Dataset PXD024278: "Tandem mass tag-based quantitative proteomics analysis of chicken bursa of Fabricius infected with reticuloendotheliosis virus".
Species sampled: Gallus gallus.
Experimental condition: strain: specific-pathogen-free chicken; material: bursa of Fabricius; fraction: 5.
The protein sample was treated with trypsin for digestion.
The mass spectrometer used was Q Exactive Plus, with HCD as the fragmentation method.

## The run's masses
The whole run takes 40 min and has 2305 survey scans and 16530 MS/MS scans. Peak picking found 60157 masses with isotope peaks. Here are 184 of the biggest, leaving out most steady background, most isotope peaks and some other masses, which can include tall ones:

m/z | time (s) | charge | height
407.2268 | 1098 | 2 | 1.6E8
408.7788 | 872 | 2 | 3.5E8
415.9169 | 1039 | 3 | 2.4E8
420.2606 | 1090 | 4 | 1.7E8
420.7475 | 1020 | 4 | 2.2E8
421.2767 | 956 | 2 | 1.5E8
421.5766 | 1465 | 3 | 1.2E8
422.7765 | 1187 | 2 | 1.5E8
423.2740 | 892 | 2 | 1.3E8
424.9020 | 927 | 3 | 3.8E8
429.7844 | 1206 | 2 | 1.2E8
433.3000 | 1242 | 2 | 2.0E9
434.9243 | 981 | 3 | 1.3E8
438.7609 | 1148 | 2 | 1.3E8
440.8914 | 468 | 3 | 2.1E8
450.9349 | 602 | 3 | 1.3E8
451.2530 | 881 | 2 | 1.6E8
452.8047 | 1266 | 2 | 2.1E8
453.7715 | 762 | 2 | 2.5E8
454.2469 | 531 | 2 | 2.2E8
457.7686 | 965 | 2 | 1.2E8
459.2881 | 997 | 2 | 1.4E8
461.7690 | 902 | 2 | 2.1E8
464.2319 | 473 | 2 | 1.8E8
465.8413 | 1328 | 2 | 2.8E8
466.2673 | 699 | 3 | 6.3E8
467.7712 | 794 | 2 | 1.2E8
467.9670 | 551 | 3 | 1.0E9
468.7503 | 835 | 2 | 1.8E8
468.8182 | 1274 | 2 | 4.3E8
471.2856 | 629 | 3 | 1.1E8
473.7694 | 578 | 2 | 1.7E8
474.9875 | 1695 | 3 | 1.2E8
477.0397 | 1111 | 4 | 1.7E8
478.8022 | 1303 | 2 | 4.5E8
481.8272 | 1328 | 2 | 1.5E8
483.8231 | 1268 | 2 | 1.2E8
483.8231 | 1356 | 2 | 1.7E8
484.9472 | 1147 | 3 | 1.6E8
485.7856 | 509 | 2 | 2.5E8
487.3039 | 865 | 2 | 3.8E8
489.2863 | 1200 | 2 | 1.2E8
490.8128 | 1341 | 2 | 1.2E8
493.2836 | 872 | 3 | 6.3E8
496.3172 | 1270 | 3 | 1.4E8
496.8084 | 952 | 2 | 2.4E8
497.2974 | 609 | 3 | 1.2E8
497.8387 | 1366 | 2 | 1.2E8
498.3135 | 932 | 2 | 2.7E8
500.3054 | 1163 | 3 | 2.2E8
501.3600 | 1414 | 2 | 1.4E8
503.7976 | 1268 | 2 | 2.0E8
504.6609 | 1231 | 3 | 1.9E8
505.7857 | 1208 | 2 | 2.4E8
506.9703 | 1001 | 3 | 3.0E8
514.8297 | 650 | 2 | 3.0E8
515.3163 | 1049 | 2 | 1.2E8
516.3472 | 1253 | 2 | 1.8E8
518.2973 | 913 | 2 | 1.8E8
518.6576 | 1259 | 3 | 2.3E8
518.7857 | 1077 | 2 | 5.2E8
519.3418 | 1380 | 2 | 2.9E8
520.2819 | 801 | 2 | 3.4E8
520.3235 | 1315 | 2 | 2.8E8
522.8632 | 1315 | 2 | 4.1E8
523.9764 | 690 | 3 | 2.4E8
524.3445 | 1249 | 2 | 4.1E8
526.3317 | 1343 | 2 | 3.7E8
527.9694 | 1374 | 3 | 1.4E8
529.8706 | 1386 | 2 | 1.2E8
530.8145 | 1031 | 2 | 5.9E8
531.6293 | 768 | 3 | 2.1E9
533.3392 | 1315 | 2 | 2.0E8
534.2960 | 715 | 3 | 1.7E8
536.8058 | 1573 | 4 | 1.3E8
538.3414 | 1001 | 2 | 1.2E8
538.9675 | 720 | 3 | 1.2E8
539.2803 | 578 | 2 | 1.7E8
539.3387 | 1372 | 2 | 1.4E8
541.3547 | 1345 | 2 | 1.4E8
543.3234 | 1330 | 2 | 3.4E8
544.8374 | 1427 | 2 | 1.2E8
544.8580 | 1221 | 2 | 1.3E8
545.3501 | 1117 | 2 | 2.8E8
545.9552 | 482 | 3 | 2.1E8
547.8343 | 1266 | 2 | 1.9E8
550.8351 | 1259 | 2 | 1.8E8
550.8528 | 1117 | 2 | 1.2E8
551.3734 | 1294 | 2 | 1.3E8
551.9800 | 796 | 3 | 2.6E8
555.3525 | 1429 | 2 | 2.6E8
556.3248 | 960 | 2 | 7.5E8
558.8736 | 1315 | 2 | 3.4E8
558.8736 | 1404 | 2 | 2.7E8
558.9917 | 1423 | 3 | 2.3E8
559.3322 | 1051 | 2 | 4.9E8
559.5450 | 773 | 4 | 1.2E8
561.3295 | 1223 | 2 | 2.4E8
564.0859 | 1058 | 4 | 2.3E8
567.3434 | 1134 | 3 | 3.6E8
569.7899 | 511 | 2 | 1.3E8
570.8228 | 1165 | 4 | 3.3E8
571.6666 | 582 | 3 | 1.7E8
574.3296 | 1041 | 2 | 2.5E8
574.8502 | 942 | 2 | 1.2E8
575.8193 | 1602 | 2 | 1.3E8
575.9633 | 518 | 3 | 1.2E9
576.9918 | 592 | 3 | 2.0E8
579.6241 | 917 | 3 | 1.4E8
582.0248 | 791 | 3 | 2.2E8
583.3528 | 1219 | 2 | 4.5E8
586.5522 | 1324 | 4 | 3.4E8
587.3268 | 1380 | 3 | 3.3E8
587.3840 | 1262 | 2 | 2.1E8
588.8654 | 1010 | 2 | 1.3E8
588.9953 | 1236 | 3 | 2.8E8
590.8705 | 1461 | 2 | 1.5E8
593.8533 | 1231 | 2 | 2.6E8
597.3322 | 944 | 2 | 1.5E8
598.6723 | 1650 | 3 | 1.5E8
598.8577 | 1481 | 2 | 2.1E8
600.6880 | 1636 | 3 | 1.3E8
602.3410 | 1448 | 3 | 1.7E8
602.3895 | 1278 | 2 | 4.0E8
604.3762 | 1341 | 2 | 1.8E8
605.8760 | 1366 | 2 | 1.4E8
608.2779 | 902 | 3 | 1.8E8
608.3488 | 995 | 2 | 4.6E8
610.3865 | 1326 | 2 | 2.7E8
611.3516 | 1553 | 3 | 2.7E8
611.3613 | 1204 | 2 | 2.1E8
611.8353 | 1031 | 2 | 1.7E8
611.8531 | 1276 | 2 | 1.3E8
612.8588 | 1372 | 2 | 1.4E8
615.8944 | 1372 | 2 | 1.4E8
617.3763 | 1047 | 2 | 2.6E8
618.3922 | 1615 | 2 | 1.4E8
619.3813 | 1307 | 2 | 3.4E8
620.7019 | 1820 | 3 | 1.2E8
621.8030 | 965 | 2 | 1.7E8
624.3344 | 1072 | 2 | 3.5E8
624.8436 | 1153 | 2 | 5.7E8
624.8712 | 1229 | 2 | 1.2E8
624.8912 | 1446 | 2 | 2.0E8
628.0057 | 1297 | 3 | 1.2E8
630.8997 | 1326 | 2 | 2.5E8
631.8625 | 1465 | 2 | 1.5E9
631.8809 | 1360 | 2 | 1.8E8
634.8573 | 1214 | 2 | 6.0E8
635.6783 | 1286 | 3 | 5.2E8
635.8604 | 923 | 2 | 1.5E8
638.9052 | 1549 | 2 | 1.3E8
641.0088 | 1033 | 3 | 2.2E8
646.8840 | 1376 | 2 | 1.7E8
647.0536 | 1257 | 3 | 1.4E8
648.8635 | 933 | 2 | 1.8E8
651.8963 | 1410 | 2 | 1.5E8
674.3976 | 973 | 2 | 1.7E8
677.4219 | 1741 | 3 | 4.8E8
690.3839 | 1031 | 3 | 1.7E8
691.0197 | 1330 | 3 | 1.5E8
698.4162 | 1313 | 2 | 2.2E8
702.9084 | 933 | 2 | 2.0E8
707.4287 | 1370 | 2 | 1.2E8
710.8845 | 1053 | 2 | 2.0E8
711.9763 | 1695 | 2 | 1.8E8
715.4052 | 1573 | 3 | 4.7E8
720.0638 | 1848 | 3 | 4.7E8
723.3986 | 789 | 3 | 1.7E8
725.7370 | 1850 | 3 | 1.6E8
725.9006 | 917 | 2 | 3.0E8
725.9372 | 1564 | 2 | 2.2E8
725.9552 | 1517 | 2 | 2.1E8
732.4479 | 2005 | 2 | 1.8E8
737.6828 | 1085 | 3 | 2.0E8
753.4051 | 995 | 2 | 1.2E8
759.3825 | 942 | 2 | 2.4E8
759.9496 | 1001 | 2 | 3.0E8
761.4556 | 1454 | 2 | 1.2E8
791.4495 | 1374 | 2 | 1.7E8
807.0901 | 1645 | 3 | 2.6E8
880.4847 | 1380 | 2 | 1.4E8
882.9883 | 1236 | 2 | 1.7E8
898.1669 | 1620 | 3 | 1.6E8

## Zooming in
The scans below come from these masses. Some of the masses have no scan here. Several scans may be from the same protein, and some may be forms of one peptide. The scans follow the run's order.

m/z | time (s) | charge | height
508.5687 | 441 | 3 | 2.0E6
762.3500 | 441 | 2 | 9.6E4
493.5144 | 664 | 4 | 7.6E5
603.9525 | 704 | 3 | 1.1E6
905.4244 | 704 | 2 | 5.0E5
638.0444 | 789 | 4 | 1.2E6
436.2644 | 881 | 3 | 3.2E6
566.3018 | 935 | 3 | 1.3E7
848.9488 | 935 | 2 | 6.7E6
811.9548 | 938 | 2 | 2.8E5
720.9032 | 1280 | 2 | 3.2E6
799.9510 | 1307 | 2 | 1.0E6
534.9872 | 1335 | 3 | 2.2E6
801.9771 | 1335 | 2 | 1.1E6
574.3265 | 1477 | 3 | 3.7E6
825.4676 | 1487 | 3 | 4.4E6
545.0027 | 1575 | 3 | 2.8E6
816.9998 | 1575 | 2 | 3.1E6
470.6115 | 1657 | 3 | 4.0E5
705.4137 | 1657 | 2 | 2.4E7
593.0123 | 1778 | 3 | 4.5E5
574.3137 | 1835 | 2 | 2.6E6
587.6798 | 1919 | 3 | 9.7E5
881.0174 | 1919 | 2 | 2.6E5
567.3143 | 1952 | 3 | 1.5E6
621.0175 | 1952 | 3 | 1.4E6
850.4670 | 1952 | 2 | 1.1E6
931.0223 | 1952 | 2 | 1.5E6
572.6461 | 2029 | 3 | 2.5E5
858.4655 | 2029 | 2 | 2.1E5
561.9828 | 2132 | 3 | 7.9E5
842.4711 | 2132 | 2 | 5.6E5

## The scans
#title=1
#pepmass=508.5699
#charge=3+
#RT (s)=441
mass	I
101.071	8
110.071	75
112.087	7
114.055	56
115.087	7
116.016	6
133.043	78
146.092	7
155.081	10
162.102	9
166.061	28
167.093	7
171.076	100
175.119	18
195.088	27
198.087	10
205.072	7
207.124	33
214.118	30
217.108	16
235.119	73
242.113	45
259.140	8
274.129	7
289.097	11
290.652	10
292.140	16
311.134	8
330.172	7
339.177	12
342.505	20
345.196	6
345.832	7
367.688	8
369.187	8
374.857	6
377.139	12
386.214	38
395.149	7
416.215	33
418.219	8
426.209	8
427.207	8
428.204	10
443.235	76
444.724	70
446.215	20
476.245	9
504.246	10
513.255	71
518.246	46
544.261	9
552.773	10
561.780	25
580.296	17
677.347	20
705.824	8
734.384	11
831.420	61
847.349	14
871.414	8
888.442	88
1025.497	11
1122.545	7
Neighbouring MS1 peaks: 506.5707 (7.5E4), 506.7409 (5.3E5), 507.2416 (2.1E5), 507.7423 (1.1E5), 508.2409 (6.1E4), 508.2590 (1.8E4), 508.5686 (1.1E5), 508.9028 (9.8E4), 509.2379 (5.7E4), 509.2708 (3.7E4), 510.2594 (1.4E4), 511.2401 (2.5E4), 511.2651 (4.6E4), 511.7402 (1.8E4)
Matched peaks: y1 +R = 175.119; y4 +PGG = 386.214; y5 +G = 443.235; y6 +H = 580.296; y6²⁺ = 290.652; y7 +P = 677.347; y7²⁺ = 339.177; y8²⁺ +G = 367.688; y9 +P = 831.420; y9²⁺ = 416.215; y10 +G = 888.442; y10²⁺ = 444.724; y11 +H = 1025.497; y11²⁺ = 513.255; y12 +P = 1122.545; y12²⁺ = 561.780; y15²⁺ +GAC[Carbamidomethyl] = 705.824; b1 +[Acetyl]-A = 114.055; b2 +G = 171.076; b3 +A = 242.113; b9 = 847.349; y4-NH3 = 369.187; y5-NH3 = 426.209; y10-NH3 = 871.414; a3 = 214.118; internal GP = 155.081; internal HG-CO = 167.093; internal HG = 195.088; internal PH-CO = 207.124; internal PH = 235.119; internal GAC[Carbamidomethyl] = 289.097; internal PHG = 292.140; internal C[Carbamidomethyl]PH = 395.149; internal PHGPG = 446.215; immonium H = 110.071; immonium R-NH3 = 112.087; immonium C(cam) = 133.043
Likeliest peptide: [Acetyl]-AGAC[Carbamidomethyl]PHGPGPHGPGGR (confidence 99%)
From: Protein farnesyltransferase subunit beta (FNTB, A0A1L1RSD4)

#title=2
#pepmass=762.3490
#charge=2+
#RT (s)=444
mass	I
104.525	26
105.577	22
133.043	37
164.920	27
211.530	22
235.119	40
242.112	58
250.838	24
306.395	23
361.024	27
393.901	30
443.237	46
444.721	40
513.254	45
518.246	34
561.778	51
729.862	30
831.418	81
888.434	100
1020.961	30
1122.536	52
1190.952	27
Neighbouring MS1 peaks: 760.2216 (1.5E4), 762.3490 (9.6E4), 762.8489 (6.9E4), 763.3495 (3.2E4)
Same neutral mass as scan 1, at another charge and at about the same time. The peaks in common include that scan's b3, y5, y9, y10, y10²⁺, y11²⁺, y12 and y12²⁺.
Matched peaks: y5 = 443.237; y9 = 831.418; y10 +G = 888.434; y10²⁺ = 444.721; y11²⁺ +H = 513.254; y12 +P = 1122.536; y12²⁺ = 561.778; b3 +[Acetyl]-AGA = 242.112; internal PH = 235.119; immonium C(cam) = 133.043
Likeliest peptide: [Acetyl]-AGAC[Carbamidomethyl]PHGPGPHGPGGR (confidence 90%)
From: Protein farnesyltransferase subunit beta (FNTB, A0A1L1RSD4)

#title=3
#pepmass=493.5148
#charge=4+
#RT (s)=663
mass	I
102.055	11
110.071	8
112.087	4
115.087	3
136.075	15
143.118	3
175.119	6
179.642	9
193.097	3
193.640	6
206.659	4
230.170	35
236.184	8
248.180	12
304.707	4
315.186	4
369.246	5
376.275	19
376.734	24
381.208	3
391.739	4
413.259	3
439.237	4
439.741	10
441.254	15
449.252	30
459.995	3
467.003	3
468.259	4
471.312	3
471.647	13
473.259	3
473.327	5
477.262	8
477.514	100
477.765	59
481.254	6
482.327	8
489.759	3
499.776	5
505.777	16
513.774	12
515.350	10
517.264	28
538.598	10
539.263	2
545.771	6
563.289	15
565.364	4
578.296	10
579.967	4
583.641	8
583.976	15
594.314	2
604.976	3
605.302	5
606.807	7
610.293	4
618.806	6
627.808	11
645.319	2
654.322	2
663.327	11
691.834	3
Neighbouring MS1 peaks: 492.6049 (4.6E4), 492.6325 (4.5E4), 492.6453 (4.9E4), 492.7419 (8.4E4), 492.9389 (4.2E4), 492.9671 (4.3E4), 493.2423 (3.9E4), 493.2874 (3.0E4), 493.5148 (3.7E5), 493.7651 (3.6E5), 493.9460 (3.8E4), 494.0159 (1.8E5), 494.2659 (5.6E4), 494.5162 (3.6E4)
Matched peaks: y1 +K[TMT6plex] = 376.275; y4²⁺ +GYR = 376.734; y5²⁺ +E = 441.254; y6²⁺ +E = 505.777; y7²⁺ +D = 563.289; y8²⁺ +E = 627.808; y9²⁺ +A = 663.327; b1²⁺ +[TMT6plex]-R = 193.640; b6²⁺ = 481.254; b7²⁺ +E = 545.771; b8²⁺ +E = 610.293; y2-NH3 = 515.350; y8-H2O²⁺ = 618.806; y9-H2O²⁺ = 654.322; b2-NH3 = 482.327; b3-NH3²⁺ = 315.186; precursor-CH4SO⁴⁺ = 477.514; immonium E = 102.055; immonium R-NH3 = 112.087; immonium Y = 136.075; whole tag = 230.170; precursor-CH4SO⁴⁺ 13C = 477.765
Likeliest peptide: [TMT6plex]-RLM[Oxidation]AEDEEGYRK[TMT6plex] (confidence 99%)
From: SWI/SNF related, matrix associated, actin dependent regulator of chromatin, subfamily a, member 2 (SMARCA2, A0A1D5PC01)

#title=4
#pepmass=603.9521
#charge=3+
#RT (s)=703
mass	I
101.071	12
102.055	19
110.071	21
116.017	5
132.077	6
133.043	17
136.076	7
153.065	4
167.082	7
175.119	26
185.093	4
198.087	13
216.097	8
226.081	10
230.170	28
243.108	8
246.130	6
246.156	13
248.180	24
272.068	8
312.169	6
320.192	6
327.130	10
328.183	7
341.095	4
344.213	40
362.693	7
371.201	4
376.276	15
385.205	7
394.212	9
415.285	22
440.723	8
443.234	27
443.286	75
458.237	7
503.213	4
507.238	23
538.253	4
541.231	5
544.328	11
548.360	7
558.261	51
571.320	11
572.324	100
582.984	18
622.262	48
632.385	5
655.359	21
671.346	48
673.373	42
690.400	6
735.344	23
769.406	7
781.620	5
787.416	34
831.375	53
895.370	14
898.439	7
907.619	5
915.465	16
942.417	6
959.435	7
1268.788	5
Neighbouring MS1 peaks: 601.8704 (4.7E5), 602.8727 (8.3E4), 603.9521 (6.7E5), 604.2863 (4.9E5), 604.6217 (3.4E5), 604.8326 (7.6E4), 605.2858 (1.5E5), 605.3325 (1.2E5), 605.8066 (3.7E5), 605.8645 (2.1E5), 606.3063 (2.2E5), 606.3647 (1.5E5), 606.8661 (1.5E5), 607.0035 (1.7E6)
Matched peaks: y1 +R = 175.119; y2 +A = 246.156; y4 +NM[Oxidation] = 507.238; y5 +D = 622.262; y6 +L = 735.344; y7 +C[Carbamidomethyl] = 895.370; b1 +[TMT6plex]-N = 344.213; b2 +V = 443.286; b3 +E = 572.324; b4 +T = 673.373; b5 +N = 787.416; b6 +Q = 915.465; y4-CH4SO = 443.234; y5-CH4SO = 558.261; y6-CH4SO = 671.346; y7-CH4SO = 831.375; y8-CH4SO = 959.435; y8-H2O²⁺ = 503.213; b4-H2O = 655.359; b5-H2O = 769.406; b6-NH3 = 898.439; a2 = 415.285; a3 = 544.328; internal TN-H2O = 198.087; internal TN = 216.097; internal NQ = 243.108; immonium Q = 101.071; immonium E = 102.055; immonium C(cam) = 133.043; whole tag = 230.170
Likeliest peptide: [TMT6plex]-NVETNQC[Carbamidomethyl]LDNM[Oxidation]AR (confidence 99%)
From: Polypeptide N-acetylgalactosaminyltransferase (GALNT1, Q5ZJL1)

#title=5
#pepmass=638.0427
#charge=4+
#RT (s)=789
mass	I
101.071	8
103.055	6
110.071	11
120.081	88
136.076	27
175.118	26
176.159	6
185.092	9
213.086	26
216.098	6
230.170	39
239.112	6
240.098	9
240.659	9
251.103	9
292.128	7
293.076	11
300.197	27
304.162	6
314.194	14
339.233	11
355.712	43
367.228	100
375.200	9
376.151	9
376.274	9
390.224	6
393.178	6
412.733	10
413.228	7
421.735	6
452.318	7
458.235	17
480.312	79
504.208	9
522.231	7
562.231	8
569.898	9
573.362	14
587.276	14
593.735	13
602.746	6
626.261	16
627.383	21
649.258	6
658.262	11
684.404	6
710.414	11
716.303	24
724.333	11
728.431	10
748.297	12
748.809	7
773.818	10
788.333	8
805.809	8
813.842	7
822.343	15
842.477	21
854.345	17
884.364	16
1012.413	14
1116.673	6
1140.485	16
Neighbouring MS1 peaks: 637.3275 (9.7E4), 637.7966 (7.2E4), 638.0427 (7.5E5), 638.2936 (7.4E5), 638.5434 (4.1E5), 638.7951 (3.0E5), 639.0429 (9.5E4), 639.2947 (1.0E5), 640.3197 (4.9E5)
Matched peaks: y1 +R = 175.118; y2 +E = 304.162; y3 +A = 375.200; y4 +M[Oxidation] = 522.231; y6 +HE = 788.333; y9²⁺ +QQC[Carbamidomethyl] = 602.746; y11²⁺ +YQ = 748.297; y12²⁺ +D = 805.809; y13²⁺ +P = 854.345; y13³⁺ = 569.898; b1 +[TMT6plex]-H = 367.228; b2 +L = 480.312; b2²⁺ = 240.659; b3 +F = 627.383; b3²⁺ = 314.194; b4 +T = 728.431; b5 +N = 842.477; b5²⁺ = 421.735; y4-CH4SO = 458.235; y5-CH4SO = 587.276; y6-CH4SO = 724.333; y7-CH4SO = 884.364; y9-CH4SO = 1140.485; y9-H2O²⁺ = 593.735; y10-NH3²⁺ = 658.262; y11-CH4SO²⁺ = 716.303; y12-CH4SO²⁺ = 773.818; y13-CH4SO²⁺ = 822.343; b4-H2O = 710.414; b4-H2O²⁺ = 355.712; b5-H2O²⁺ = 412.733; b5-NH3²⁺ = 413.228; a1 = 339.233; a2 = 452.318; internal PD-CO = 185.092; internal PD = 213.086; internal TN = 216.098; internal YQ = 292.128; internal PDY = 376.151; internal PDYQ = 504.208; immonium Q = 101.071; immonium H = 110.071; immonium F = 120.081; immonium Y = 136.076; whole tag = 230.170
Likeliest peptide: [TMT6plex]-HLFTNPDYQQQC[Carbamidomethyl]HEM[Oxidation]AER (confidence 99%)
From: Replication stress response regulator SDE2 (SDE2, A0A8V0YV06)

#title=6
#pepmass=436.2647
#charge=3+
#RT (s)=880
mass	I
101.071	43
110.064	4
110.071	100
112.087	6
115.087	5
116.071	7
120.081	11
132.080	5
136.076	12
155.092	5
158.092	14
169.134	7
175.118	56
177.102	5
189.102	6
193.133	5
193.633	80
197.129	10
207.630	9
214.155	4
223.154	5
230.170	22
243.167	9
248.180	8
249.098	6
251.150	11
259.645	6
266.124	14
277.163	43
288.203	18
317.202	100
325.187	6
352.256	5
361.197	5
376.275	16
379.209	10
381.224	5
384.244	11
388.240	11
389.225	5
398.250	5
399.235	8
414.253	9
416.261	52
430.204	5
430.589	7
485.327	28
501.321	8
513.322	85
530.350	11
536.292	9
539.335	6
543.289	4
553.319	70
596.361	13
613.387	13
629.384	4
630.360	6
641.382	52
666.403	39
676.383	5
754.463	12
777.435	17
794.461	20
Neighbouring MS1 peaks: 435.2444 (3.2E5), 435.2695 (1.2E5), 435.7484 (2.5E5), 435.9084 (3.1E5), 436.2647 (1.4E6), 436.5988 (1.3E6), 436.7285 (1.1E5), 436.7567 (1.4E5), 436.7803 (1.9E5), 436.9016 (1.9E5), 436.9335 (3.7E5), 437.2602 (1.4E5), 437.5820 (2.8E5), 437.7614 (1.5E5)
Matched peaks: y1 +R = 175.118; y2 +L = 288.203; y3 +Q = 416.261; y4 +H = 553.319; y4²⁺ = 277.163; y5 +L = 666.403; y6 +Q = 794.461; b1 +[TMT6plex]-S = 317.202; b2 +P = 414.253; b3 +V = 513.322; b4 +Q = 641.382; b5 +L = 754.463; y1-NH3 = 158.092; y3-H2O = 398.250; y3-NH3 = 399.235; y4-NH3 = 536.292; y6-NH3 = 777.435; y6-NH3²⁺ = 389.225; a3 = 485.327; a4 = 613.387; precursor-NH3³⁺ = 430.589; internal PV-CO = 169.134; internal PV = 197.129; internal LH-CO = 223.154; internal LH = 251.150; internal HQ = 266.124; internal PVQ = 325.187; internal QLH = 379.209; immonium Q = 101.071; immonium H = 110.071; immonium R-NH3 = 112.087; whole tag = 230.170
Likeliest peptide: [TMT6plex]-SPVQLHQLR (confidence 99%)
From: SWI/SNF related, matrix associated, actin dependent regulator of chromatin, subfamily a, member 2 (SMARCA2, A0A1D5PC01)

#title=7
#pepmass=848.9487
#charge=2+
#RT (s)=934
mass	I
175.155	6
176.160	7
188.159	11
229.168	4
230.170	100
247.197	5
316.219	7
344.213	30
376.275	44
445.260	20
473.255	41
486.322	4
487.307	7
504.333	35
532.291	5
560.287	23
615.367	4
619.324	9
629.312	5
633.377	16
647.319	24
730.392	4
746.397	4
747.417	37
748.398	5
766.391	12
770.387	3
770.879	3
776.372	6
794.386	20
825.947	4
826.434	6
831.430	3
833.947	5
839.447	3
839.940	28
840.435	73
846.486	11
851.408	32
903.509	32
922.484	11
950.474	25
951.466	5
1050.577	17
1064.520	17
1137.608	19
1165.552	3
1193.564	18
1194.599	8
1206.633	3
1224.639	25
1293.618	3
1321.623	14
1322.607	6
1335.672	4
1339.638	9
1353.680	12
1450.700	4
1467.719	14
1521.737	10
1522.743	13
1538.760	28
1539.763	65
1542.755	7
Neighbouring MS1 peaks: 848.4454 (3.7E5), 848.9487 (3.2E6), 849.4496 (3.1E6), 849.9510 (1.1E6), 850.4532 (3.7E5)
Matched peaks: y1 +K[TMT6plex] = 376.275; y2 +Q = 504.333; y3 +E = 633.377; y4 +N = 747.417; y5 +V = 846.486; y6 +G = 903.509; y7 +F = 1050.577; y8 +S = 1137.608; y9 +S = 1224.639; y10 +E = 1353.680; b1 +[TMT6plex]-N = 344.213; b2 +E = 473.255; b3 +S = 560.287; b4 +S = 647.319; b5 +F = 794.386; b6 +G = 851.408; b7 +V = 950.474; b8 +N = 1064.520; b9 +E = 1193.564; b10 +Q = 1321.623; y2-H2O = 486.322; y2-NH3 = 487.307; y3-H2O = 615.367; y4-NH3 = 730.392; y9-H2O = 1206.633; y10-H2O = 1335.672; b4-H2O = 629.312; b5-H2O = 776.372; a1 = 316.219; a2 = 445.260; a3 = 532.291; a4 = 619.324; a5 = 766.391; a7 = 922.484; a10 = 1293.618; precursor-H2O²⁺ = 839.940; precursor-NH3²⁺ = 840.435; whole tag = 230.170
Likeliest peptide: [TMT6plex]-NESSFGVNEQK[TMT6plex] (confidence 99%)
From: Desmoglein 2 (DSG2, A0A8V0XGN8)

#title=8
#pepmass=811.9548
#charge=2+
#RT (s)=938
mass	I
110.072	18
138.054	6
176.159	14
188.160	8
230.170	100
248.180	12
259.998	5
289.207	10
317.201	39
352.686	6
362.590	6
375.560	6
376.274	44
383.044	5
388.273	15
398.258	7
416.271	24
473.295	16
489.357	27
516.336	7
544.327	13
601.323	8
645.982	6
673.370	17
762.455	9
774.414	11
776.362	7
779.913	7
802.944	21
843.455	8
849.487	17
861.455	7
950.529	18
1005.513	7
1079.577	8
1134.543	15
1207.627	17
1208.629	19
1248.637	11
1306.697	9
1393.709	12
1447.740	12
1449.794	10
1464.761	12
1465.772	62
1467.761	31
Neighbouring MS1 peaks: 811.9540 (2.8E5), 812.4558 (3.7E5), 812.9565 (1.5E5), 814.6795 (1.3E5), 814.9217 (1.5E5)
Matched peaks: y1 +K[TMT6plex] = 376.274; y2 +L = 489.357; y5 +GSE = 762.455; y6 +S = 849.487; y7 +T = 950.529; y8 +E = 1079.577; y10 +GA = 1207.627; y11 +V = 1306.697; b1 +[TMT6plex]-S = 317.201; b2 +V = 416.271; b3 +G = 473.295; b4 +A = 544.327; b5 +E = 673.370; b6 +T = 774.414; b7 +S = 861.455; b9 +GS = 1005.513; b10 +E = 1134.543; b2-H2O = 398.258; a1 = 289.207; a2 = 388.273; a4 = 516.336; precursor-H2O²⁺ = 802.944; whole tag = 230.170; y10 13C = 1208.629
Likeliest peptide: [TMT6plex]-SVGAETSGSELK[TMT6plex] (confidence 99%)
From: LDL receptor related protein 3 (LRP3, A0A8V0ZVZ5)

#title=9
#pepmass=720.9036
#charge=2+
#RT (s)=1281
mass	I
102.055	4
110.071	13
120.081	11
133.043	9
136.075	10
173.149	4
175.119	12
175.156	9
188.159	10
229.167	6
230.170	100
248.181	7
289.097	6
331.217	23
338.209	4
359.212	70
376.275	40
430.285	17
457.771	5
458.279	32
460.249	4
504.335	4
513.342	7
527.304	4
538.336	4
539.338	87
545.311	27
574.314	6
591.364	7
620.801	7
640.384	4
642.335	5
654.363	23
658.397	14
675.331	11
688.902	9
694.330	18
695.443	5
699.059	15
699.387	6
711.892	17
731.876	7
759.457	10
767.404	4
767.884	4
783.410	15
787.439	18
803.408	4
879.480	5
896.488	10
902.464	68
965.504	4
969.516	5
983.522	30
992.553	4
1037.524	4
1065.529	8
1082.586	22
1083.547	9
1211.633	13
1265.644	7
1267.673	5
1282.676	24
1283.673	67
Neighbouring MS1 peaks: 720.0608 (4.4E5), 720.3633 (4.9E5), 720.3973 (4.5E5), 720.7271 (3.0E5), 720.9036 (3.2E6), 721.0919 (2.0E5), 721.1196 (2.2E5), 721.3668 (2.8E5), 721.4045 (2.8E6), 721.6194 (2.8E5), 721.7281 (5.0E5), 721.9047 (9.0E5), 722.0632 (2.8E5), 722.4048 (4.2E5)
Matched peaks: y1 +K[TMT6plex] = 376.275; y2 +Y = 539.338; y3 +D = 654.363; y4 +E = 783.410; y5 +L = 896.488; y6 +S = 983.522; y7 +V = 1082.586; b1 +[TMT6plex]-E = 359.212; b2 +V = 458.279; b3 +S = 545.311; b4 +L = 658.397; b5 +E = 787.439; b6 +D = 902.464; b7 +Y = 1065.529; y6-H2O = 965.504; b3-H2O = 527.304; b4-H2O = 640.384; a1 = 331.217; a2 = 430.285; precursor-H2O²⁺ = 711.892; immonium E = 102.055; immonium Y = 136.075; whole tag = 230.170
Likeliest peptide: [TMT6plex]-EVSLEDYK[TMT6plex] (confidence 99%)
From: CDKN1A interacting zinc finger protein 1 (CIZ1, A0A8V1AJK6)

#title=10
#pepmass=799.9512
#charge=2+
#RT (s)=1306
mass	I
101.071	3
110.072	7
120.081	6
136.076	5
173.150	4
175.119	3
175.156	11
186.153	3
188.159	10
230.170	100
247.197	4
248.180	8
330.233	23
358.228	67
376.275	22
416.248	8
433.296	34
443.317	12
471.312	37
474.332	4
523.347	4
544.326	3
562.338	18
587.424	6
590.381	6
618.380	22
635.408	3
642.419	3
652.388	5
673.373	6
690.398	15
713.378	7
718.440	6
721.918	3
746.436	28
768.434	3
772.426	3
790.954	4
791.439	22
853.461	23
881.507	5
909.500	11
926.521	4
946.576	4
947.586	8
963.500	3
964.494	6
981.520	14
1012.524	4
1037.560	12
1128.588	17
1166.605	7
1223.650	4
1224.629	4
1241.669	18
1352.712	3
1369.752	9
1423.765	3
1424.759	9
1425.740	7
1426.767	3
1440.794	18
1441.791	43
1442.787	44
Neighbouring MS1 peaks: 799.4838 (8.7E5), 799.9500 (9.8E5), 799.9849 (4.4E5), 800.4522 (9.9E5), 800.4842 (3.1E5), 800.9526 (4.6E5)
Matched peaks: y1 +K[TMT6plex] = 376.275; y2 +G = 433.296; y3 +E = 562.338; y4 +Q = 690.398; y5 +Y = 853.461; y6 +Q = 981.520; y7 +F = 1128.588; y8 +L = 1241.669; b1 +[TMT6plex]-Q = 358.228; b2 +L = 471.312; b3 +F = 618.380; b4 +Q = 746.436; b5 +Y = 909.500; b6 +Q = 1037.560; b7 +E = 1166.605; y3-H2O = 544.326; y4-NH3 = 673.373; y6-H2O = 963.500; y6-NH3 = 964.494; a1 = 330.233; a2 = 443.317; a3 = 590.381; a4 = 718.440; a5 = 881.507; precursor-NH3²⁺ = 791.439; immonium Q = 101.071; immonium F = 120.081; immonium Y = 136.076; whole tag = 230.170
Likeliest peptide: [TMT6plex]-QLFQYQEGK[TMT6plex] (confidence 99%)
From: Pre-mRNA cleavage complex 2 protein Pcf11 (PCF11, A0A8V0Y3A9)

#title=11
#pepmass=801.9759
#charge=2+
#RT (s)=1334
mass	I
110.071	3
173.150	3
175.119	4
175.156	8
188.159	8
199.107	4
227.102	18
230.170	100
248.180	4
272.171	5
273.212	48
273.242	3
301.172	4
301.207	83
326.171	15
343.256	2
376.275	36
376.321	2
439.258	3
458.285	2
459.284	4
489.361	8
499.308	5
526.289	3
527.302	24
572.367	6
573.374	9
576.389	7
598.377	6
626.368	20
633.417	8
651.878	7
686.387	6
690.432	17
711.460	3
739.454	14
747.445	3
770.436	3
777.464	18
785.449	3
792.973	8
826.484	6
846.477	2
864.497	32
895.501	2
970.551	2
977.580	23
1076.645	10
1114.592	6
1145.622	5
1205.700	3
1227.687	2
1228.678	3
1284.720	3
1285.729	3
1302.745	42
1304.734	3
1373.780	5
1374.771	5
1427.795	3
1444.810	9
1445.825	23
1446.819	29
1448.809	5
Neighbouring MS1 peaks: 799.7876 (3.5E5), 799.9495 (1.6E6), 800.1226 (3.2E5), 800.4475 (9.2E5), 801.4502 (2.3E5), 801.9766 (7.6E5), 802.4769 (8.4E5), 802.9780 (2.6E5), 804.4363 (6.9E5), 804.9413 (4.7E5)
Matched peaks: y1 +K[TMT6plex] = 376.275; y2 +L = 489.361; y3 +S = 576.389; y4 +G = 633.417; y5 +G = 690.432; y6 +S = 777.464; y7 +S = 864.497; y8 +L = 977.580; y9 +V = 1076.645; y10 +E = 1205.700; y11 +P = 1302.745; y11²⁺ = 651.878; b1 +[TMT6plex]-A = 301.207; b3 +PE = 527.302; b4 +V = 626.368; b5 +L = 739.454; b6 +S = 826.484; b8 +SG = 970.551; b10 +GS = 1114.592; b11 +L = 1227.687; y7-H2O = 846.477; y11-H2O = 1284.720; y11-NH3 = 1285.729; b7-H2O = 895.501; a1 = 273.212; a3 = 499.308; a4 = 598.377; a5 = 711.460; precursor-H2O²⁺ = 792.973; internal PE-CO = 199.107; internal PE = 227.102; internal PEV = 326.171; internal PEVL = 439.258; internal PEVLS = 526.289; whole tag = 230.170
Likeliest peptide: [TMT6plex]-APEVLSSGGSLK[TMT6plex] (confidence 99%)
From: CDKN1A interacting zinc finger protein 1 (CIZ1, A0A8V1AJK6)

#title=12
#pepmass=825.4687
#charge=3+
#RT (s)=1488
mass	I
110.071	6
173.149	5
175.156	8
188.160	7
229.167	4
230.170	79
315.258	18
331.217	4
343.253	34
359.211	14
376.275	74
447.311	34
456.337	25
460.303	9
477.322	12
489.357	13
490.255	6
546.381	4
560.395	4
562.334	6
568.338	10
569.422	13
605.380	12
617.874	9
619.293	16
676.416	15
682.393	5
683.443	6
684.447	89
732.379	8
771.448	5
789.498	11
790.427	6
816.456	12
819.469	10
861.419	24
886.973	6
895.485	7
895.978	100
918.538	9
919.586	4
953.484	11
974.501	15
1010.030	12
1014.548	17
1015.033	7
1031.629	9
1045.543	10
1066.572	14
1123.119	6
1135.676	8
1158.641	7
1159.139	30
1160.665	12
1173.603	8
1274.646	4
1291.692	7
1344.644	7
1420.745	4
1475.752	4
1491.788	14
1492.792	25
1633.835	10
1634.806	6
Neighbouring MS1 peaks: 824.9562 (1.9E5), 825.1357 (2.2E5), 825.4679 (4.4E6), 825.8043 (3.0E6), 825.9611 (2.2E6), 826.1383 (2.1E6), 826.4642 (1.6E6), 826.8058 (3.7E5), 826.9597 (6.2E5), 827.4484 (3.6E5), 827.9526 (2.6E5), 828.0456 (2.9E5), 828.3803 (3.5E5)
Matched peaks: y1 +K[TMT6plex] = 376.275; y2 +A = 447.311; y3 +D = 562.334; y4 +K[TMT6plex] = 919.586; y4²⁺ = 460.303; y6 +SE = 1135.676; y6²⁺ = 568.338; y7²⁺ +V = 617.874; y8²⁺ +E = 682.393; y10²⁺ +SE = 790.427; y12²⁺ +PN = 895.978; y13²⁺ +D = 953.484; y14²⁺ +L = 1010.030; y15²⁺ +L = 1066.572; b1 +[TMT6plex]-I = 343.253; b2 +L = 456.337; b3 +L = 569.422; b4 +D = 684.447; b14²⁺ = 1014.548; y12-H2O²⁺ = 886.973; a1 = 315.258; precursor-H2O³⁺ = 819.469; whole tag = 230.170
Likeliest peptide: [TMT6plex]-ILLDPNSEEVSEK[TMT6plex]DAK[TMT6plex] (confidence 99%)
From: SWI/SNF related, matrix associated, actin dependent regulator of chromatin, subfamily a, member 2 (SMARCA2, A0A1D5PC01)

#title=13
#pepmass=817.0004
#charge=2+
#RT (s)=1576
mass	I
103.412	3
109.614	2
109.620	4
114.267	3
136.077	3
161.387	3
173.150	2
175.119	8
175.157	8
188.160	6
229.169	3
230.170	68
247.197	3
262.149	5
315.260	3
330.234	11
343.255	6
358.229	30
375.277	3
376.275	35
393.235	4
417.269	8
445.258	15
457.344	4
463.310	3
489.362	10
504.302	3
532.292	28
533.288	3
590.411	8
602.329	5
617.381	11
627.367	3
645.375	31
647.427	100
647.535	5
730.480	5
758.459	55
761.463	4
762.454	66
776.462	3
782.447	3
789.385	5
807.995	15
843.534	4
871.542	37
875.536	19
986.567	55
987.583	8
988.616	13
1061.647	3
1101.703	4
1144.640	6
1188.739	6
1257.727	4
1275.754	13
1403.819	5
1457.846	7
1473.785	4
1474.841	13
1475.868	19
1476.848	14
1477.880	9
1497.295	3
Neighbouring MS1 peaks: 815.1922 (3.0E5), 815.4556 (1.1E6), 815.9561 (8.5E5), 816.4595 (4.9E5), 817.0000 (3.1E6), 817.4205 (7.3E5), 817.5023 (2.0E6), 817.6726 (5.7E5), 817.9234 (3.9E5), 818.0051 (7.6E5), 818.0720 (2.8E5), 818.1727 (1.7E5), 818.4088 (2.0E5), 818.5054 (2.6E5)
Matched peaks: y1 +K[TMT6plex] = 376.275; y2 +L = 489.362; y3 +T = 590.411; y4 +G = 647.427; y5 +N[Deamidated] = 762.454; y6 +I = 875.536; y7 +L = 988.616; y8 +L = 1101.703; y9 +S = 1188.739; y10 +S = 1275.754; b1 +[TMT6plex]-Q = 358.229; b2 +S = 445.258; b3 +S = 532.292; b4 +L = 645.375; b5 +L = 758.459; b6 +I = 871.542; b7 +N[Deamidated] = 986.567; b9 +GT = 1144.640; b10 +L = 1257.727; b4-H2O = 627.367; a1 = 330.234; a2 = 417.269; a3 = 504.302; a4 = 617.381; precursor-H2O²⁺ = 807.995; whole tag = 230.170
Likeliest peptide: [TMT6plex]-QSSLLIN[Deamidated]GTLK[TMT6plex] (confidence 99%)
From: SWI/SNF related, matrix associated, actin dependent regulator of chromatin, subfamily a, member 2 (SMARCA2, A0A1D5PC01)

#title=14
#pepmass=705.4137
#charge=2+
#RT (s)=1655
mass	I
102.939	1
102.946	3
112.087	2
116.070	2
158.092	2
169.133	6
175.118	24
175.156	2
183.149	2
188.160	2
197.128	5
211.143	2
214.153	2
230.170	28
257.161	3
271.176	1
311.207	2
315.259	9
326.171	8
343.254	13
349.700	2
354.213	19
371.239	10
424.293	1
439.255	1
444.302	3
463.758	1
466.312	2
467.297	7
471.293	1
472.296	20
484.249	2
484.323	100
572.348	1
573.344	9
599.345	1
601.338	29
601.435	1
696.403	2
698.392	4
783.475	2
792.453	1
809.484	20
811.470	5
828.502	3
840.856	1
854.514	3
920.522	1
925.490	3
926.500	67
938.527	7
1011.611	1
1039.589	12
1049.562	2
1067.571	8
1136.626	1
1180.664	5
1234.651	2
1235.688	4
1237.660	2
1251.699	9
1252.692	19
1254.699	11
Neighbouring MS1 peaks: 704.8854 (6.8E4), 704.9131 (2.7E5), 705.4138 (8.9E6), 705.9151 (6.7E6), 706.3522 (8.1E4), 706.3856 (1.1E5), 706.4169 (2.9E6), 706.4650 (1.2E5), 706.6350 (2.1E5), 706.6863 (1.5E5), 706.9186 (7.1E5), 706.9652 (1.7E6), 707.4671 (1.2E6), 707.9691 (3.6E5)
Matched peaks: y1 +R = 175.118; y3 +PV = 371.239; y4 +L = 484.323; y5 +D = 599.345; y7 +PI = 809.484; y8 +E = 938.527; y9 +E = 1067.571; b1 +[TMT6plex]-L = 343.254; b2 +E = 472.296; b3 +E = 601.338; b4 +P = 698.392; b5 +I = 811.470; b6 +D = 926.500; b7 +L = 1039.589; b8 +P = 1136.626; y1-NH3 = 158.092; y2-NH3 = 257.161; y3-NH3 = 354.213; y4-H2O = 466.312; y4-NH3 = 467.297; y7-NH3 = 792.453; y8-H2O = 920.522; y9-H2O = 1049.562; a1 = 315.259; a2 = 444.302; a3 = 573.344; a5 = 783.475; precursor-H2O²⁺ = 696.403; internal PV-CO = 169.133; internal PI-CO = 183.149; internal PV = 197.128; internal PI = 211.143; internal PID = 326.171; internal PIDL = 439.255; immonium R-NH3 = 112.087; whole tag = 230.170
Likeliest peptide: [TMT6plex]-LEEPIDLPVR (confidence 99%)
From: Desmoglein 2 (DSG2, A0A8V0XGN8)

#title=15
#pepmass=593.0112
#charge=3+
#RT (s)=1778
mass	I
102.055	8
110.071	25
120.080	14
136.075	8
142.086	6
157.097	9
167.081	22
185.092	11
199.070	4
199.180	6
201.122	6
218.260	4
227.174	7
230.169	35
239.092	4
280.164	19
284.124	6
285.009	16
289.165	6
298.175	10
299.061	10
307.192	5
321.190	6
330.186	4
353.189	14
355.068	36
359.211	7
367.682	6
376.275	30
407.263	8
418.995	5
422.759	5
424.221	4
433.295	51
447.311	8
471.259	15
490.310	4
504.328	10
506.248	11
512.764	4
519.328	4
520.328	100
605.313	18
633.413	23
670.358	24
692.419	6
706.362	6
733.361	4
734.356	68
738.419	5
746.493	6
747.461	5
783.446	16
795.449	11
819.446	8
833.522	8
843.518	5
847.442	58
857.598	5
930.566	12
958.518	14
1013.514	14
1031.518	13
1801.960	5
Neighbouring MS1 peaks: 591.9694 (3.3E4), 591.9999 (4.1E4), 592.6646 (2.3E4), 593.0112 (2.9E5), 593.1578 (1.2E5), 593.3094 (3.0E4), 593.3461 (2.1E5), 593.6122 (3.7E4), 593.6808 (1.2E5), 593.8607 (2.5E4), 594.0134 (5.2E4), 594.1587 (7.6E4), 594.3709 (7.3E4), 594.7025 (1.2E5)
Matched peaks: y1 +K[TMT6plex] = 376.275; y2 +G = 433.295; y3 +S = 520.328; y4 +L = 633.413; y5 +L = 746.493; y6 +S = 833.522; y7 +P = 930.566; b1 +[TMT6plex]-E = 359.211; b2 +M[Oxidation] = 506.248; b3 +V = 605.313; b4 +E = 734.356; b5 +I = 847.442; b7 +PS = 1031.518; b4-CH4SO = 670.358; b5-CH4SO = 783.446; b7-H2O = 1013.514; a4 = 706.362; a5 = 819.446; internal PS-CO = 157.097; internal PS-H2O = 167.081; internal PS = 185.092; internal LL-CO = 199.180; internal SL = 201.122; internal LL = 227.174; internal IPS-H2O = 280.164; internal IPS = 298.175; immonium E = 102.055; whole tag = 230.169
Likeliest peptide: [TMT6plex]-EM[Oxidation]VEIPSLLSGK[TMT6plex] (confidence 99%)
From: Desmoglein 2 (DSG2, A0A8V0XGN8)

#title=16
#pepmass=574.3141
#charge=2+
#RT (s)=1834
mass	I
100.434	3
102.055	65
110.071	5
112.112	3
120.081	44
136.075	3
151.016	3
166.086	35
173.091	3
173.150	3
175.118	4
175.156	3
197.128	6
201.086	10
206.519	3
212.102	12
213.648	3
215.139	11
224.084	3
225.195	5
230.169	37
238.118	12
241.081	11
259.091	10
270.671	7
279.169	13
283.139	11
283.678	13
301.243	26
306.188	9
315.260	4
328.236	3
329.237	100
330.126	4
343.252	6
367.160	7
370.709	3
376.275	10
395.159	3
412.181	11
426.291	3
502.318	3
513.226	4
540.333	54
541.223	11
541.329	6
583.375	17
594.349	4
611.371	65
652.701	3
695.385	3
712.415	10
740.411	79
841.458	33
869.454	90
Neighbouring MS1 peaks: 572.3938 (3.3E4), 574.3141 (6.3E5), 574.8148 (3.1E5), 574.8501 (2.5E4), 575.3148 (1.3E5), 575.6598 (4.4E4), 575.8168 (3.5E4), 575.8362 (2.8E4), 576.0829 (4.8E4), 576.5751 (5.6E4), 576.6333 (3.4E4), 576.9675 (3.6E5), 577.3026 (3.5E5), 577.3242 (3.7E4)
Matched peaks: y1 +F = 166.086; y2 +L = 279.169; b1 +[TMT6plex]-V = 329.237; b2 +P = 426.291; b3 +N = 540.333; b4 +A = 611.371; b5 +E = 740.411; b6 +E = 869.454; b4-NH3 = 594.349; a1 = 301.243; a4 = 583.375; a5 = 712.415; a6 = 841.458; internal AE-CO = 173.091; internal AE = 201.086; internal PN = 212.102; internal EE-H2O = 241.081; internal EE = 259.091; internal PNA = 283.139; internal AEE = 330.126; internal PNAE = 412.181; internal PNAEE = 541.223; immonium E = 102.055; immonium F = 120.081; whole tag = 230.169
Likeliest peptide: [TMT6plex]-VPNAEELF (confidence 99%)
From: Probable threonine--tRNA ligase, cytoplasmic (TARS2, A0A8V1AKI4)

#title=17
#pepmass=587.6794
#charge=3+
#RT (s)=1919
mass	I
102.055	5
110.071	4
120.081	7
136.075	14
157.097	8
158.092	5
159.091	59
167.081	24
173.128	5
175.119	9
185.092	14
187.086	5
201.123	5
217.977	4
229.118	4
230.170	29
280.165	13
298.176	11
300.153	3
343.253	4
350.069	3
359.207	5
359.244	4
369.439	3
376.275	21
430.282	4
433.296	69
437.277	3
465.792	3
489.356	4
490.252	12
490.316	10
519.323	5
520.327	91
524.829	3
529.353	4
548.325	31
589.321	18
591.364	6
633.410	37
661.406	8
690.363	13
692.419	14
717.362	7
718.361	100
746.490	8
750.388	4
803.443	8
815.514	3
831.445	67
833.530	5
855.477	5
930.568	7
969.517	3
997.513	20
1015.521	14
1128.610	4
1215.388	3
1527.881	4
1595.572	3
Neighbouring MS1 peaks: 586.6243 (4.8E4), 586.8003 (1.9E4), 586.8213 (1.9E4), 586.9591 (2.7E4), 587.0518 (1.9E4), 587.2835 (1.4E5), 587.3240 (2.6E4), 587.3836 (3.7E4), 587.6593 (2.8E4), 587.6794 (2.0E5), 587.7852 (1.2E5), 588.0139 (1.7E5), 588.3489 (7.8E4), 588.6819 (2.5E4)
Against scan 15, this peptide measures about 16.00 Da lighter. Shared peaks include scan 15's b1, y1, y2, y3, y4, y5, y6 and y7. Shifted by that mass: scan 15's b2 to 490.252, b3 to 589.321, b4 to 718.361, b5 to 831.445, b7 to 1015.521.
Matched peaks: y1 +K[TMT6plex] = 376.275; y2 +G = 433.296; y3 +S = 520.327; y4 +L = 633.410; y5 +L = 746.490; y6 +S = 833.530; y7 +P = 930.568; y7²⁺ = 465.792; b1 +[TMT6plex]-E = 359.207; b2 +M = 490.252; b3 +V = 589.321; b4 +E = 718.361; b5 +I = 831.445; b7 +PS = 1015.521; b8 +L = 1128.610; y1-NH3 = 359.244; y6-H2O = 815.514; b7-H2O = 997.513; a4 = 690.363; internal PS-CO = 157.097; internal PS-H2O = 167.081; internal SL-CO = 173.128; internal PS = 185.092; internal SL = 201.123; internal VE = 229.118; internal IPS-H2O = 280.165; internal IPS = 298.176; immonium E = 102.055; whole tag = 230.170
Likeliest peptide: [TMT6plex]-EMVEIPSLLSGK[TMT6plex] (confidence 99%)
From: Desmoglein 2 (DSG2, A0A8V0XGN8)

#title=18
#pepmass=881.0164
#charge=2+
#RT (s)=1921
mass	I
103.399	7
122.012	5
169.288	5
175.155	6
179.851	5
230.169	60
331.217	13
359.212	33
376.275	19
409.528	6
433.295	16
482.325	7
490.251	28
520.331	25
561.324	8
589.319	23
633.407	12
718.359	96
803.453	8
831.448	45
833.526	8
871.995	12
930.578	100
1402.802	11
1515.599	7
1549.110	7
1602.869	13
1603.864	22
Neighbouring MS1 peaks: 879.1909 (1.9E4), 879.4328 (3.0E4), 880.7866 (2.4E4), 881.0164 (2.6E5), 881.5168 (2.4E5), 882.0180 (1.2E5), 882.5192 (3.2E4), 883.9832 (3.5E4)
Same neutral mass as scan 17, at another charge and at about the same time. Recurring here: scan 17's b4, b5, y1, y2, y3, y4, y6 and y7.
Matched peaks: y1 +K[TMT6plex] = 376.275; y2 +G = 433.295; y3 +S = 520.331; y4 +L = 633.407; y6 +SL = 833.526; y7 +P = 930.578; y11 = 1402.802; b1 +[TMT6plex]-E = 359.212; b2 +M = 490.251; b3 +V = 589.319; b4 +E = 718.359; b5 +I = 831.448; a1 = 331.217; a3 = 561.324; a5 = 803.453; precursor-H2O²⁺ = 871.995; whole tag = 230.169
Likeliest peptide: [TMT6plex]-EMVEIPSLLSGK[TMT6plex] (confidence 99%)
From: Desmoglein 2 (DSG2, A0A8V0XGN8)

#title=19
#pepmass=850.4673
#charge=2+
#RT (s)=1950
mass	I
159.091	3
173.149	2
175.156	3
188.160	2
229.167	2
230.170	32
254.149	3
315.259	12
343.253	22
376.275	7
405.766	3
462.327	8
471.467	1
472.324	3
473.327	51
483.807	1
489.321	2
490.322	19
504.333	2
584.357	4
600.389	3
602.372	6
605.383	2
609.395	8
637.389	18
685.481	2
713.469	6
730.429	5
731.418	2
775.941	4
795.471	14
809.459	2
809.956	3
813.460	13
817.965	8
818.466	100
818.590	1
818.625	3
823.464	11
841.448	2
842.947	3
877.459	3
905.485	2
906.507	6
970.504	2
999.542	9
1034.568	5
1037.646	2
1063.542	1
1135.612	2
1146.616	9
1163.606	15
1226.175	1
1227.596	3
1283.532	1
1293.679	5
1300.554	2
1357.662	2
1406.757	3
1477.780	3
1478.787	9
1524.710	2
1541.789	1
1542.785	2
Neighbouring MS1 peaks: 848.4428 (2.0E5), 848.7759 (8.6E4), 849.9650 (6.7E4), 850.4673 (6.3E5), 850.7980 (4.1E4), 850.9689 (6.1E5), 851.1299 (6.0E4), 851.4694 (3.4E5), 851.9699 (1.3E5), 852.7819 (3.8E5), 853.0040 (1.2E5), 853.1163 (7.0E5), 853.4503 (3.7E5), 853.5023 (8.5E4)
Matched peaks: y1 +K[TMT6plex] = 376.275; y2 +P = 473.327; y3 +E = 602.372; y4 +Q = 730.429; y5 +M[Oxidation] = 877.459; y6 +W = 1063.542; b1 +[TMT6plex]-L = 343.253; b2 +F = 490.322; b3 +F = 637.389; b4 +W = 823.464; b5 +M[Oxidation] = 970.504; b7 +QE = 1227.596; y3-H2O = 584.357; y5-CH4SO = 813.460; y6-CH4SO = 999.542; y7-CH4SO = 1146.616; y8-CH4SO = 1293.679; b5-CH4SO = 906.507; b6-CH4SO = 1034.568; b7-CH4SO = 1163.606; a1 = 315.259; a2 = 462.327; a3 = 609.395; a4 = 795.471; precursor-CH4SO²⁺ = 818.466; immonium W = 159.091; whole tag = 230.170
Likeliest peptide: [TMT6plex]-LFFWM[Oxidation]QEPK[TMT6plex] (confidence 99%)
From: Proteasomal ubiquitin receptor ADRM1 (ADRM1, Q98SH3)

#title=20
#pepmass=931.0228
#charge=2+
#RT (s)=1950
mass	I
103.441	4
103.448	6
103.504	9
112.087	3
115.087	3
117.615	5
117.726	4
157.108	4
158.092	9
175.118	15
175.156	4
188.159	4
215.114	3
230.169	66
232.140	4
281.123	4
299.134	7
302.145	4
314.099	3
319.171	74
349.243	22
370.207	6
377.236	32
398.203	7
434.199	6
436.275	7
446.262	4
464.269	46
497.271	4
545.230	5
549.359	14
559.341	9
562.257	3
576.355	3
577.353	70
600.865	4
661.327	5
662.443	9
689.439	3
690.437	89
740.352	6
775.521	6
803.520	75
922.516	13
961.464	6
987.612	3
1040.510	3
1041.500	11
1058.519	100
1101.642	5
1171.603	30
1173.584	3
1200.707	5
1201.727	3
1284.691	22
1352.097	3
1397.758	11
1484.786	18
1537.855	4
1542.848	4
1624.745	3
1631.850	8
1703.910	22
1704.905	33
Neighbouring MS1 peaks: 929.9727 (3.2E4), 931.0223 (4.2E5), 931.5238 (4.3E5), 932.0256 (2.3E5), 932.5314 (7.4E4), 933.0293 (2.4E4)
Matched peaks: y1 +R = 175.118; y2 +G = 232.140; y3 +S = 319.171; y4 +D = 434.199; y5 +Q = 562.257; y6 +V = 661.327; y9 +SNV = 961.464; y10 +P = 1058.519; y11 +L = 1171.603; y12 +L = 1284.691; y13 +L = 1397.758; y14 +S = 1484.786; b1 +[TMT6plex]-F = 377.236; b2 +S = 464.269; b3 +L = 577.353; b4 +L = 690.437; b5 +L = 803.520; b7 +PS = 987.612; b8 +N = 1101.642; b9 +V = 1200.707; b12 +VQD = 1542.848; y1-H2O = 157.108; y1-NH3 = 158.092; y2-NH3 = 215.114; y3-NH3 = 302.145; y5-NH3 = 545.230; y10-H2O = 1040.510; y10-NH3 = 1041.500; b2-H2O = 446.262; b3-H2O = 559.341; a1 = 349.243; a2 = 436.275; a3 = 549.359; a4 = 662.443; a5 = 775.521; precursor-NH3²⁺ = 922.516; internal PSN-H2O = 281.123; internal PSN = 299.134; internal PSNV = 398.203; internal PSNVV = 497.271; immonium R-NH3 = 112.087; whole tag = 230.169
Likeliest peptide: [TMT6plex]-FSLLLPSNVVQDSGR (confidence 99%)
From: Alpha-2-macroglobulin (A2M, A0A8V0ZSN0)

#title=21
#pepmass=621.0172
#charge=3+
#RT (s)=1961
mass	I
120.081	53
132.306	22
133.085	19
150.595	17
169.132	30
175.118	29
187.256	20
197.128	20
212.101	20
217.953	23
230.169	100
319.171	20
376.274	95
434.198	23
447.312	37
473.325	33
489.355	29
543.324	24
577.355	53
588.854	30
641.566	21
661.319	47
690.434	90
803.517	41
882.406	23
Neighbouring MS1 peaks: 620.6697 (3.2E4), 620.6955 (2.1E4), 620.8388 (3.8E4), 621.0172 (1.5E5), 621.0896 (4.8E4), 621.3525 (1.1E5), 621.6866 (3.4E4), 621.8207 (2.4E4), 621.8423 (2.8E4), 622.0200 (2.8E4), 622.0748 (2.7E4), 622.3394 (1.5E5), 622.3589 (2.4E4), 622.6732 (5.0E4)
Same neutral mass as scan 20, at another charge and at about the same time. The peaks in common include that scan's b3, b4, b5, y1, y3, y4 and y6.
Matched peaks: y1 +R = 175.118; y3 +SG = 319.171; y4 +D = 434.198; y6 +VQ = 661.319; b3 +[TMT6plex]-FSL = 577.355; b4 +L = 690.434; b5 +L = 803.517; immonium F = 120.081; whole tag = 230.169
Likeliest peptide: [TMT6plex]-FSLLLPSNVVQDSGR (confidence 99%)
From: Alpha-2-macroglobulin (A2M, A0A8V0ZSN0)

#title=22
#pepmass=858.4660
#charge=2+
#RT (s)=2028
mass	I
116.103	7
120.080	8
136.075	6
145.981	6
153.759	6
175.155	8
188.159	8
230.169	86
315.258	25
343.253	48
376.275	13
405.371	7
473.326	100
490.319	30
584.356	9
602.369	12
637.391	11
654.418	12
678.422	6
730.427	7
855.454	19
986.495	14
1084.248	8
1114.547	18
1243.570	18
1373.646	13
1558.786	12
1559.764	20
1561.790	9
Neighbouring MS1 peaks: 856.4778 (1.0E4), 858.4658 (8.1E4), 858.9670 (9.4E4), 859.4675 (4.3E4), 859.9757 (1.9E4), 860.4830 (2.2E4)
Compared with scan 19, this peptide measures about 16.00 Da heavier. Shared peaks include that scan's b1, b2, b3, y1, y2, y3 and y4. Shifted by that mass: scan 19's b5 to 986.495.
Matched peaks: y1 +K[TMT6plex] = 376.275; y2 +P = 473.326; y3 +E = 602.369; y4 +Q = 730.427; b1 +[TMT6plex]-L = 343.253; b2 +F = 490.319; b3 +F = 637.391; b4 +W[Dioxidation] = 855.454; b5 +M = 986.495; b6 +Q = 1114.547; y3-H2O = 584.356; a1 = 315.258; immonium F = 120.080; whole tag = 230.169
Likeliest peptide: [TMT6plex]-LFFW[Dioxidation]MQEPK[TMT6plex] (confidence 90%)
From: Proteasomal ubiquitin receptor ADRM1 (ADRM1, Q98SH3)

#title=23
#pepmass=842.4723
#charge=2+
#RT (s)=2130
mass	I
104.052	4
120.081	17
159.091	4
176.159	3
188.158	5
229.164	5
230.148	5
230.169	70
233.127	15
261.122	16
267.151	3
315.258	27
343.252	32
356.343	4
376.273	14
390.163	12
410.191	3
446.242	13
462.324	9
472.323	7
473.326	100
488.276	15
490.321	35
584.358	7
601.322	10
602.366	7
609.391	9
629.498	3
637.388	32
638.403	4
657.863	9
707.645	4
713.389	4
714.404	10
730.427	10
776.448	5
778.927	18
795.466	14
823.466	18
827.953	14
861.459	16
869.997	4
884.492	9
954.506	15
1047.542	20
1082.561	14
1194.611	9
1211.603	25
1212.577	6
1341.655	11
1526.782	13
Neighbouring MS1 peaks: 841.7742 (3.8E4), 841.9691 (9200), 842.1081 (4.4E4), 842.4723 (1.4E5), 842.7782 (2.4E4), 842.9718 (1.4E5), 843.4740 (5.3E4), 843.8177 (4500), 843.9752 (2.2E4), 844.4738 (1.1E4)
Compared with scan 19, this peptide measures about 15.99 Da lighter. The peaks in common include that scan's b1, b2, b3, b4, y1, y2, y3 and y4. Shifted by that mass: that scan's b5 to 954.506, b7 to 1211.603, y5 to 861.459, y6 to 1047.542.
Matched peaks: y1 +K[TMT6plex] = 376.273; y2 +P = 473.326; y3 +E = 602.366; y4 +Q = 730.427; y5 +M = 861.459; y6 +W = 1047.542; y7 +F = 1194.611; b1 +[TMT6plex]-L = 343.252; b2 +F = 490.321; b3 +F = 637.388; b4 +W = 823.466; b5 +M = 954.506; b6 +Q = 1082.561; b7 +E = 1211.603; y3-H2O = 584.358; a1 = 315.258; a2 = 462.324; a3 = 609.391; a4 = 795.466; immonium M = 104.052; immonium F = 120.081; immonium W = 159.091; whole tag = 230.169
Likeliest peptide: [TMT6plex]-LFFWMQEPK[TMT6plex] (confidence 99%)
From: Proteasomal ubiquitin receptor ADRM1 (ADRM1, Q98SH3)

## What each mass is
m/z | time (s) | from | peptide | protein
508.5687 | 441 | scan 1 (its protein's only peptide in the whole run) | [Acetyl]-AGAC[Carbamidomethyl]PHGPGPHGPGGR | FNTB (rests on one peptide)
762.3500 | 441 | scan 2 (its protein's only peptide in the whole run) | [Acetyl]-AGAC[Carbamidomethyl]PHGPGPHGPGGR | FNTB (rests on one peptide)
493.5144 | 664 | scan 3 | [TMT6plex]-RLM[Oxidation]AEDEEGYRK[TMT6plex] | SMARCA2
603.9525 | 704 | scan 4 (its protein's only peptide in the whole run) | [TMT6plex]-NVETNQC[Carbamidomethyl]LDNM[Oxidation]AR | GALNT1 (rests on one peptide)
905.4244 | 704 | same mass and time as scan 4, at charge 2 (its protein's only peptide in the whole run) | [TMT6plex]-NVETNQC[Carbamidomethyl]LDNM[Oxidation]AR | GALNT1 (rests on one peptide)
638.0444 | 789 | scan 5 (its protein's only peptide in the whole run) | [TMT6plex]-HLFTNPDYQQQC[Carbamidomethyl]HEM[Oxidation]AER | SDE2 (rests on one peptide)
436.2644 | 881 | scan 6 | [TMT6plex]-SPVQLHQLR | SMARCA2
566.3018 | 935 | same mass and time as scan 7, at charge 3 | [TMT6plex]-NESSFGVNEQK[TMT6plex] | DSG2
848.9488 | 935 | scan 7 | [TMT6plex]-NESSFGVNEQK[TMT6plex] | DSG2
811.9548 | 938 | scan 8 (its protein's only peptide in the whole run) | [TMT6plex]-SVGAETSGSELK[TMT6plex] | LRP3 (rests on one peptide)
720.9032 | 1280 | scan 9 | [TMT6plex]-EVSLEDYK[TMT6plex] | CIZ1
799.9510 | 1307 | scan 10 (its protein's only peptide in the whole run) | [TMT6plex]-QLFQYQEGK[TMT6plex] | PCF11 (rests on one peptide)
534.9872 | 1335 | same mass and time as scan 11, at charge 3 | [TMT6plex]-APEVLSSGGSLK[TMT6plex] | CIZ1
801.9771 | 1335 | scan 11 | [TMT6plex]-APEVLSSGGSLK[TMT6plex] | CIZ1
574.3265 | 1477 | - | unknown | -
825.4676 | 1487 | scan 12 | [TMT6plex]-ILLDPNSEEVSEK[TMT6plex]DAK[TMT6plex] | SMARCA2
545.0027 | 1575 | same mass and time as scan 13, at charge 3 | [TMT6plex]-QSSLLIN[Deamidated]GTLK[TMT6plex] | SMARCA2
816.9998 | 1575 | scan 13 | [TMT6plex]-QSSLLIN[Deamidated]GTLK[TMT6plex] | SMARCA2
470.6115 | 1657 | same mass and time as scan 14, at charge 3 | [TMT6plex]-LEEPIDLPVR | DSG2
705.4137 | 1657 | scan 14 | [TMT6plex]-LEEPIDLPVR | DSG2
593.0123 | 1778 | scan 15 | [TMT6plex]-EM[Oxidation]VEIPSLLSGK[TMT6plex] | DSG2
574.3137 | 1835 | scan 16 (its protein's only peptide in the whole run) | [TMT6plex]-VPNAEELF | TARS2 (rests on one peptide)
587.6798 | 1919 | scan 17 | [TMT6plex]-EMVEIPSLLSGK[TMT6plex] | DSG2
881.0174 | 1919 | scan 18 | [TMT6plex]-EMVEIPSLLSGK[TMT6plex] | DSG2
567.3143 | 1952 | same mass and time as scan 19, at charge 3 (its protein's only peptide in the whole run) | [TMT6plex]-LFFWM[Oxidation]QEPK[TMT6plex] | ADRM1 (rests on one peptide)
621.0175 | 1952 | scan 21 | [TMT6plex]-FSLLLPSNVVQDSGR | A2M
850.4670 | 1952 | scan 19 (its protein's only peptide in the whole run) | [TMT6plex]-LFFWM[Oxidation]QEPK[TMT6plex] | ADRM1 (rests on one peptide)
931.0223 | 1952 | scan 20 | [TMT6plex]-FSLLLPSNVVQDSGR | A2M
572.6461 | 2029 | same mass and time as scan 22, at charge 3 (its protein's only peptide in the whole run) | [TMT6plex]-LFFW[Dioxidation]MQEPK[TMT6plex] | ADRM1 (rests on one peptide)
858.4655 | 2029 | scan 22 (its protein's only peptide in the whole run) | [TMT6plex]-LFFW[Dioxidation]MQEPK[TMT6plex] | ADRM1 (rests on one peptide)
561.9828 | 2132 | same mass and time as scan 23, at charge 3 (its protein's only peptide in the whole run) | [TMT6plex]-LFFWMQEPK[TMT6plex] | ADRM1 (rests on one peptide)
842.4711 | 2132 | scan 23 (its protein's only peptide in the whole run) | [TMT6plex]-LFFWMQEPK[TMT6plex] | ADRM1 (rests on one peptide)

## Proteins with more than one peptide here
- Scans 3, 6, 12 and 13: 4 peptides of SWI/SNF related, matrix associated, actin dependent regulator of chromatin, subfamily a, member 2 (SMARCA2, A0A1D5PC01). These scans cover residues 173-181, 500-511, 656-671 and 711-721 of its 1568 residues.
- Scans 7, 14, 15, 17 and 18: 3 peptides of Desmoglein 2 (DSG2, A0A8V0XGN8). These scans cover residues 137-146, 853-863 and 967-978 of its 1097 residues.
- Scans 9 and 11: 2 peptides of CDKN1A interacting zinc finger protein 1 (CIZ1, A0A8V1AJK6). These scans cover residues 234-245 and 474-481 of its 728 residues.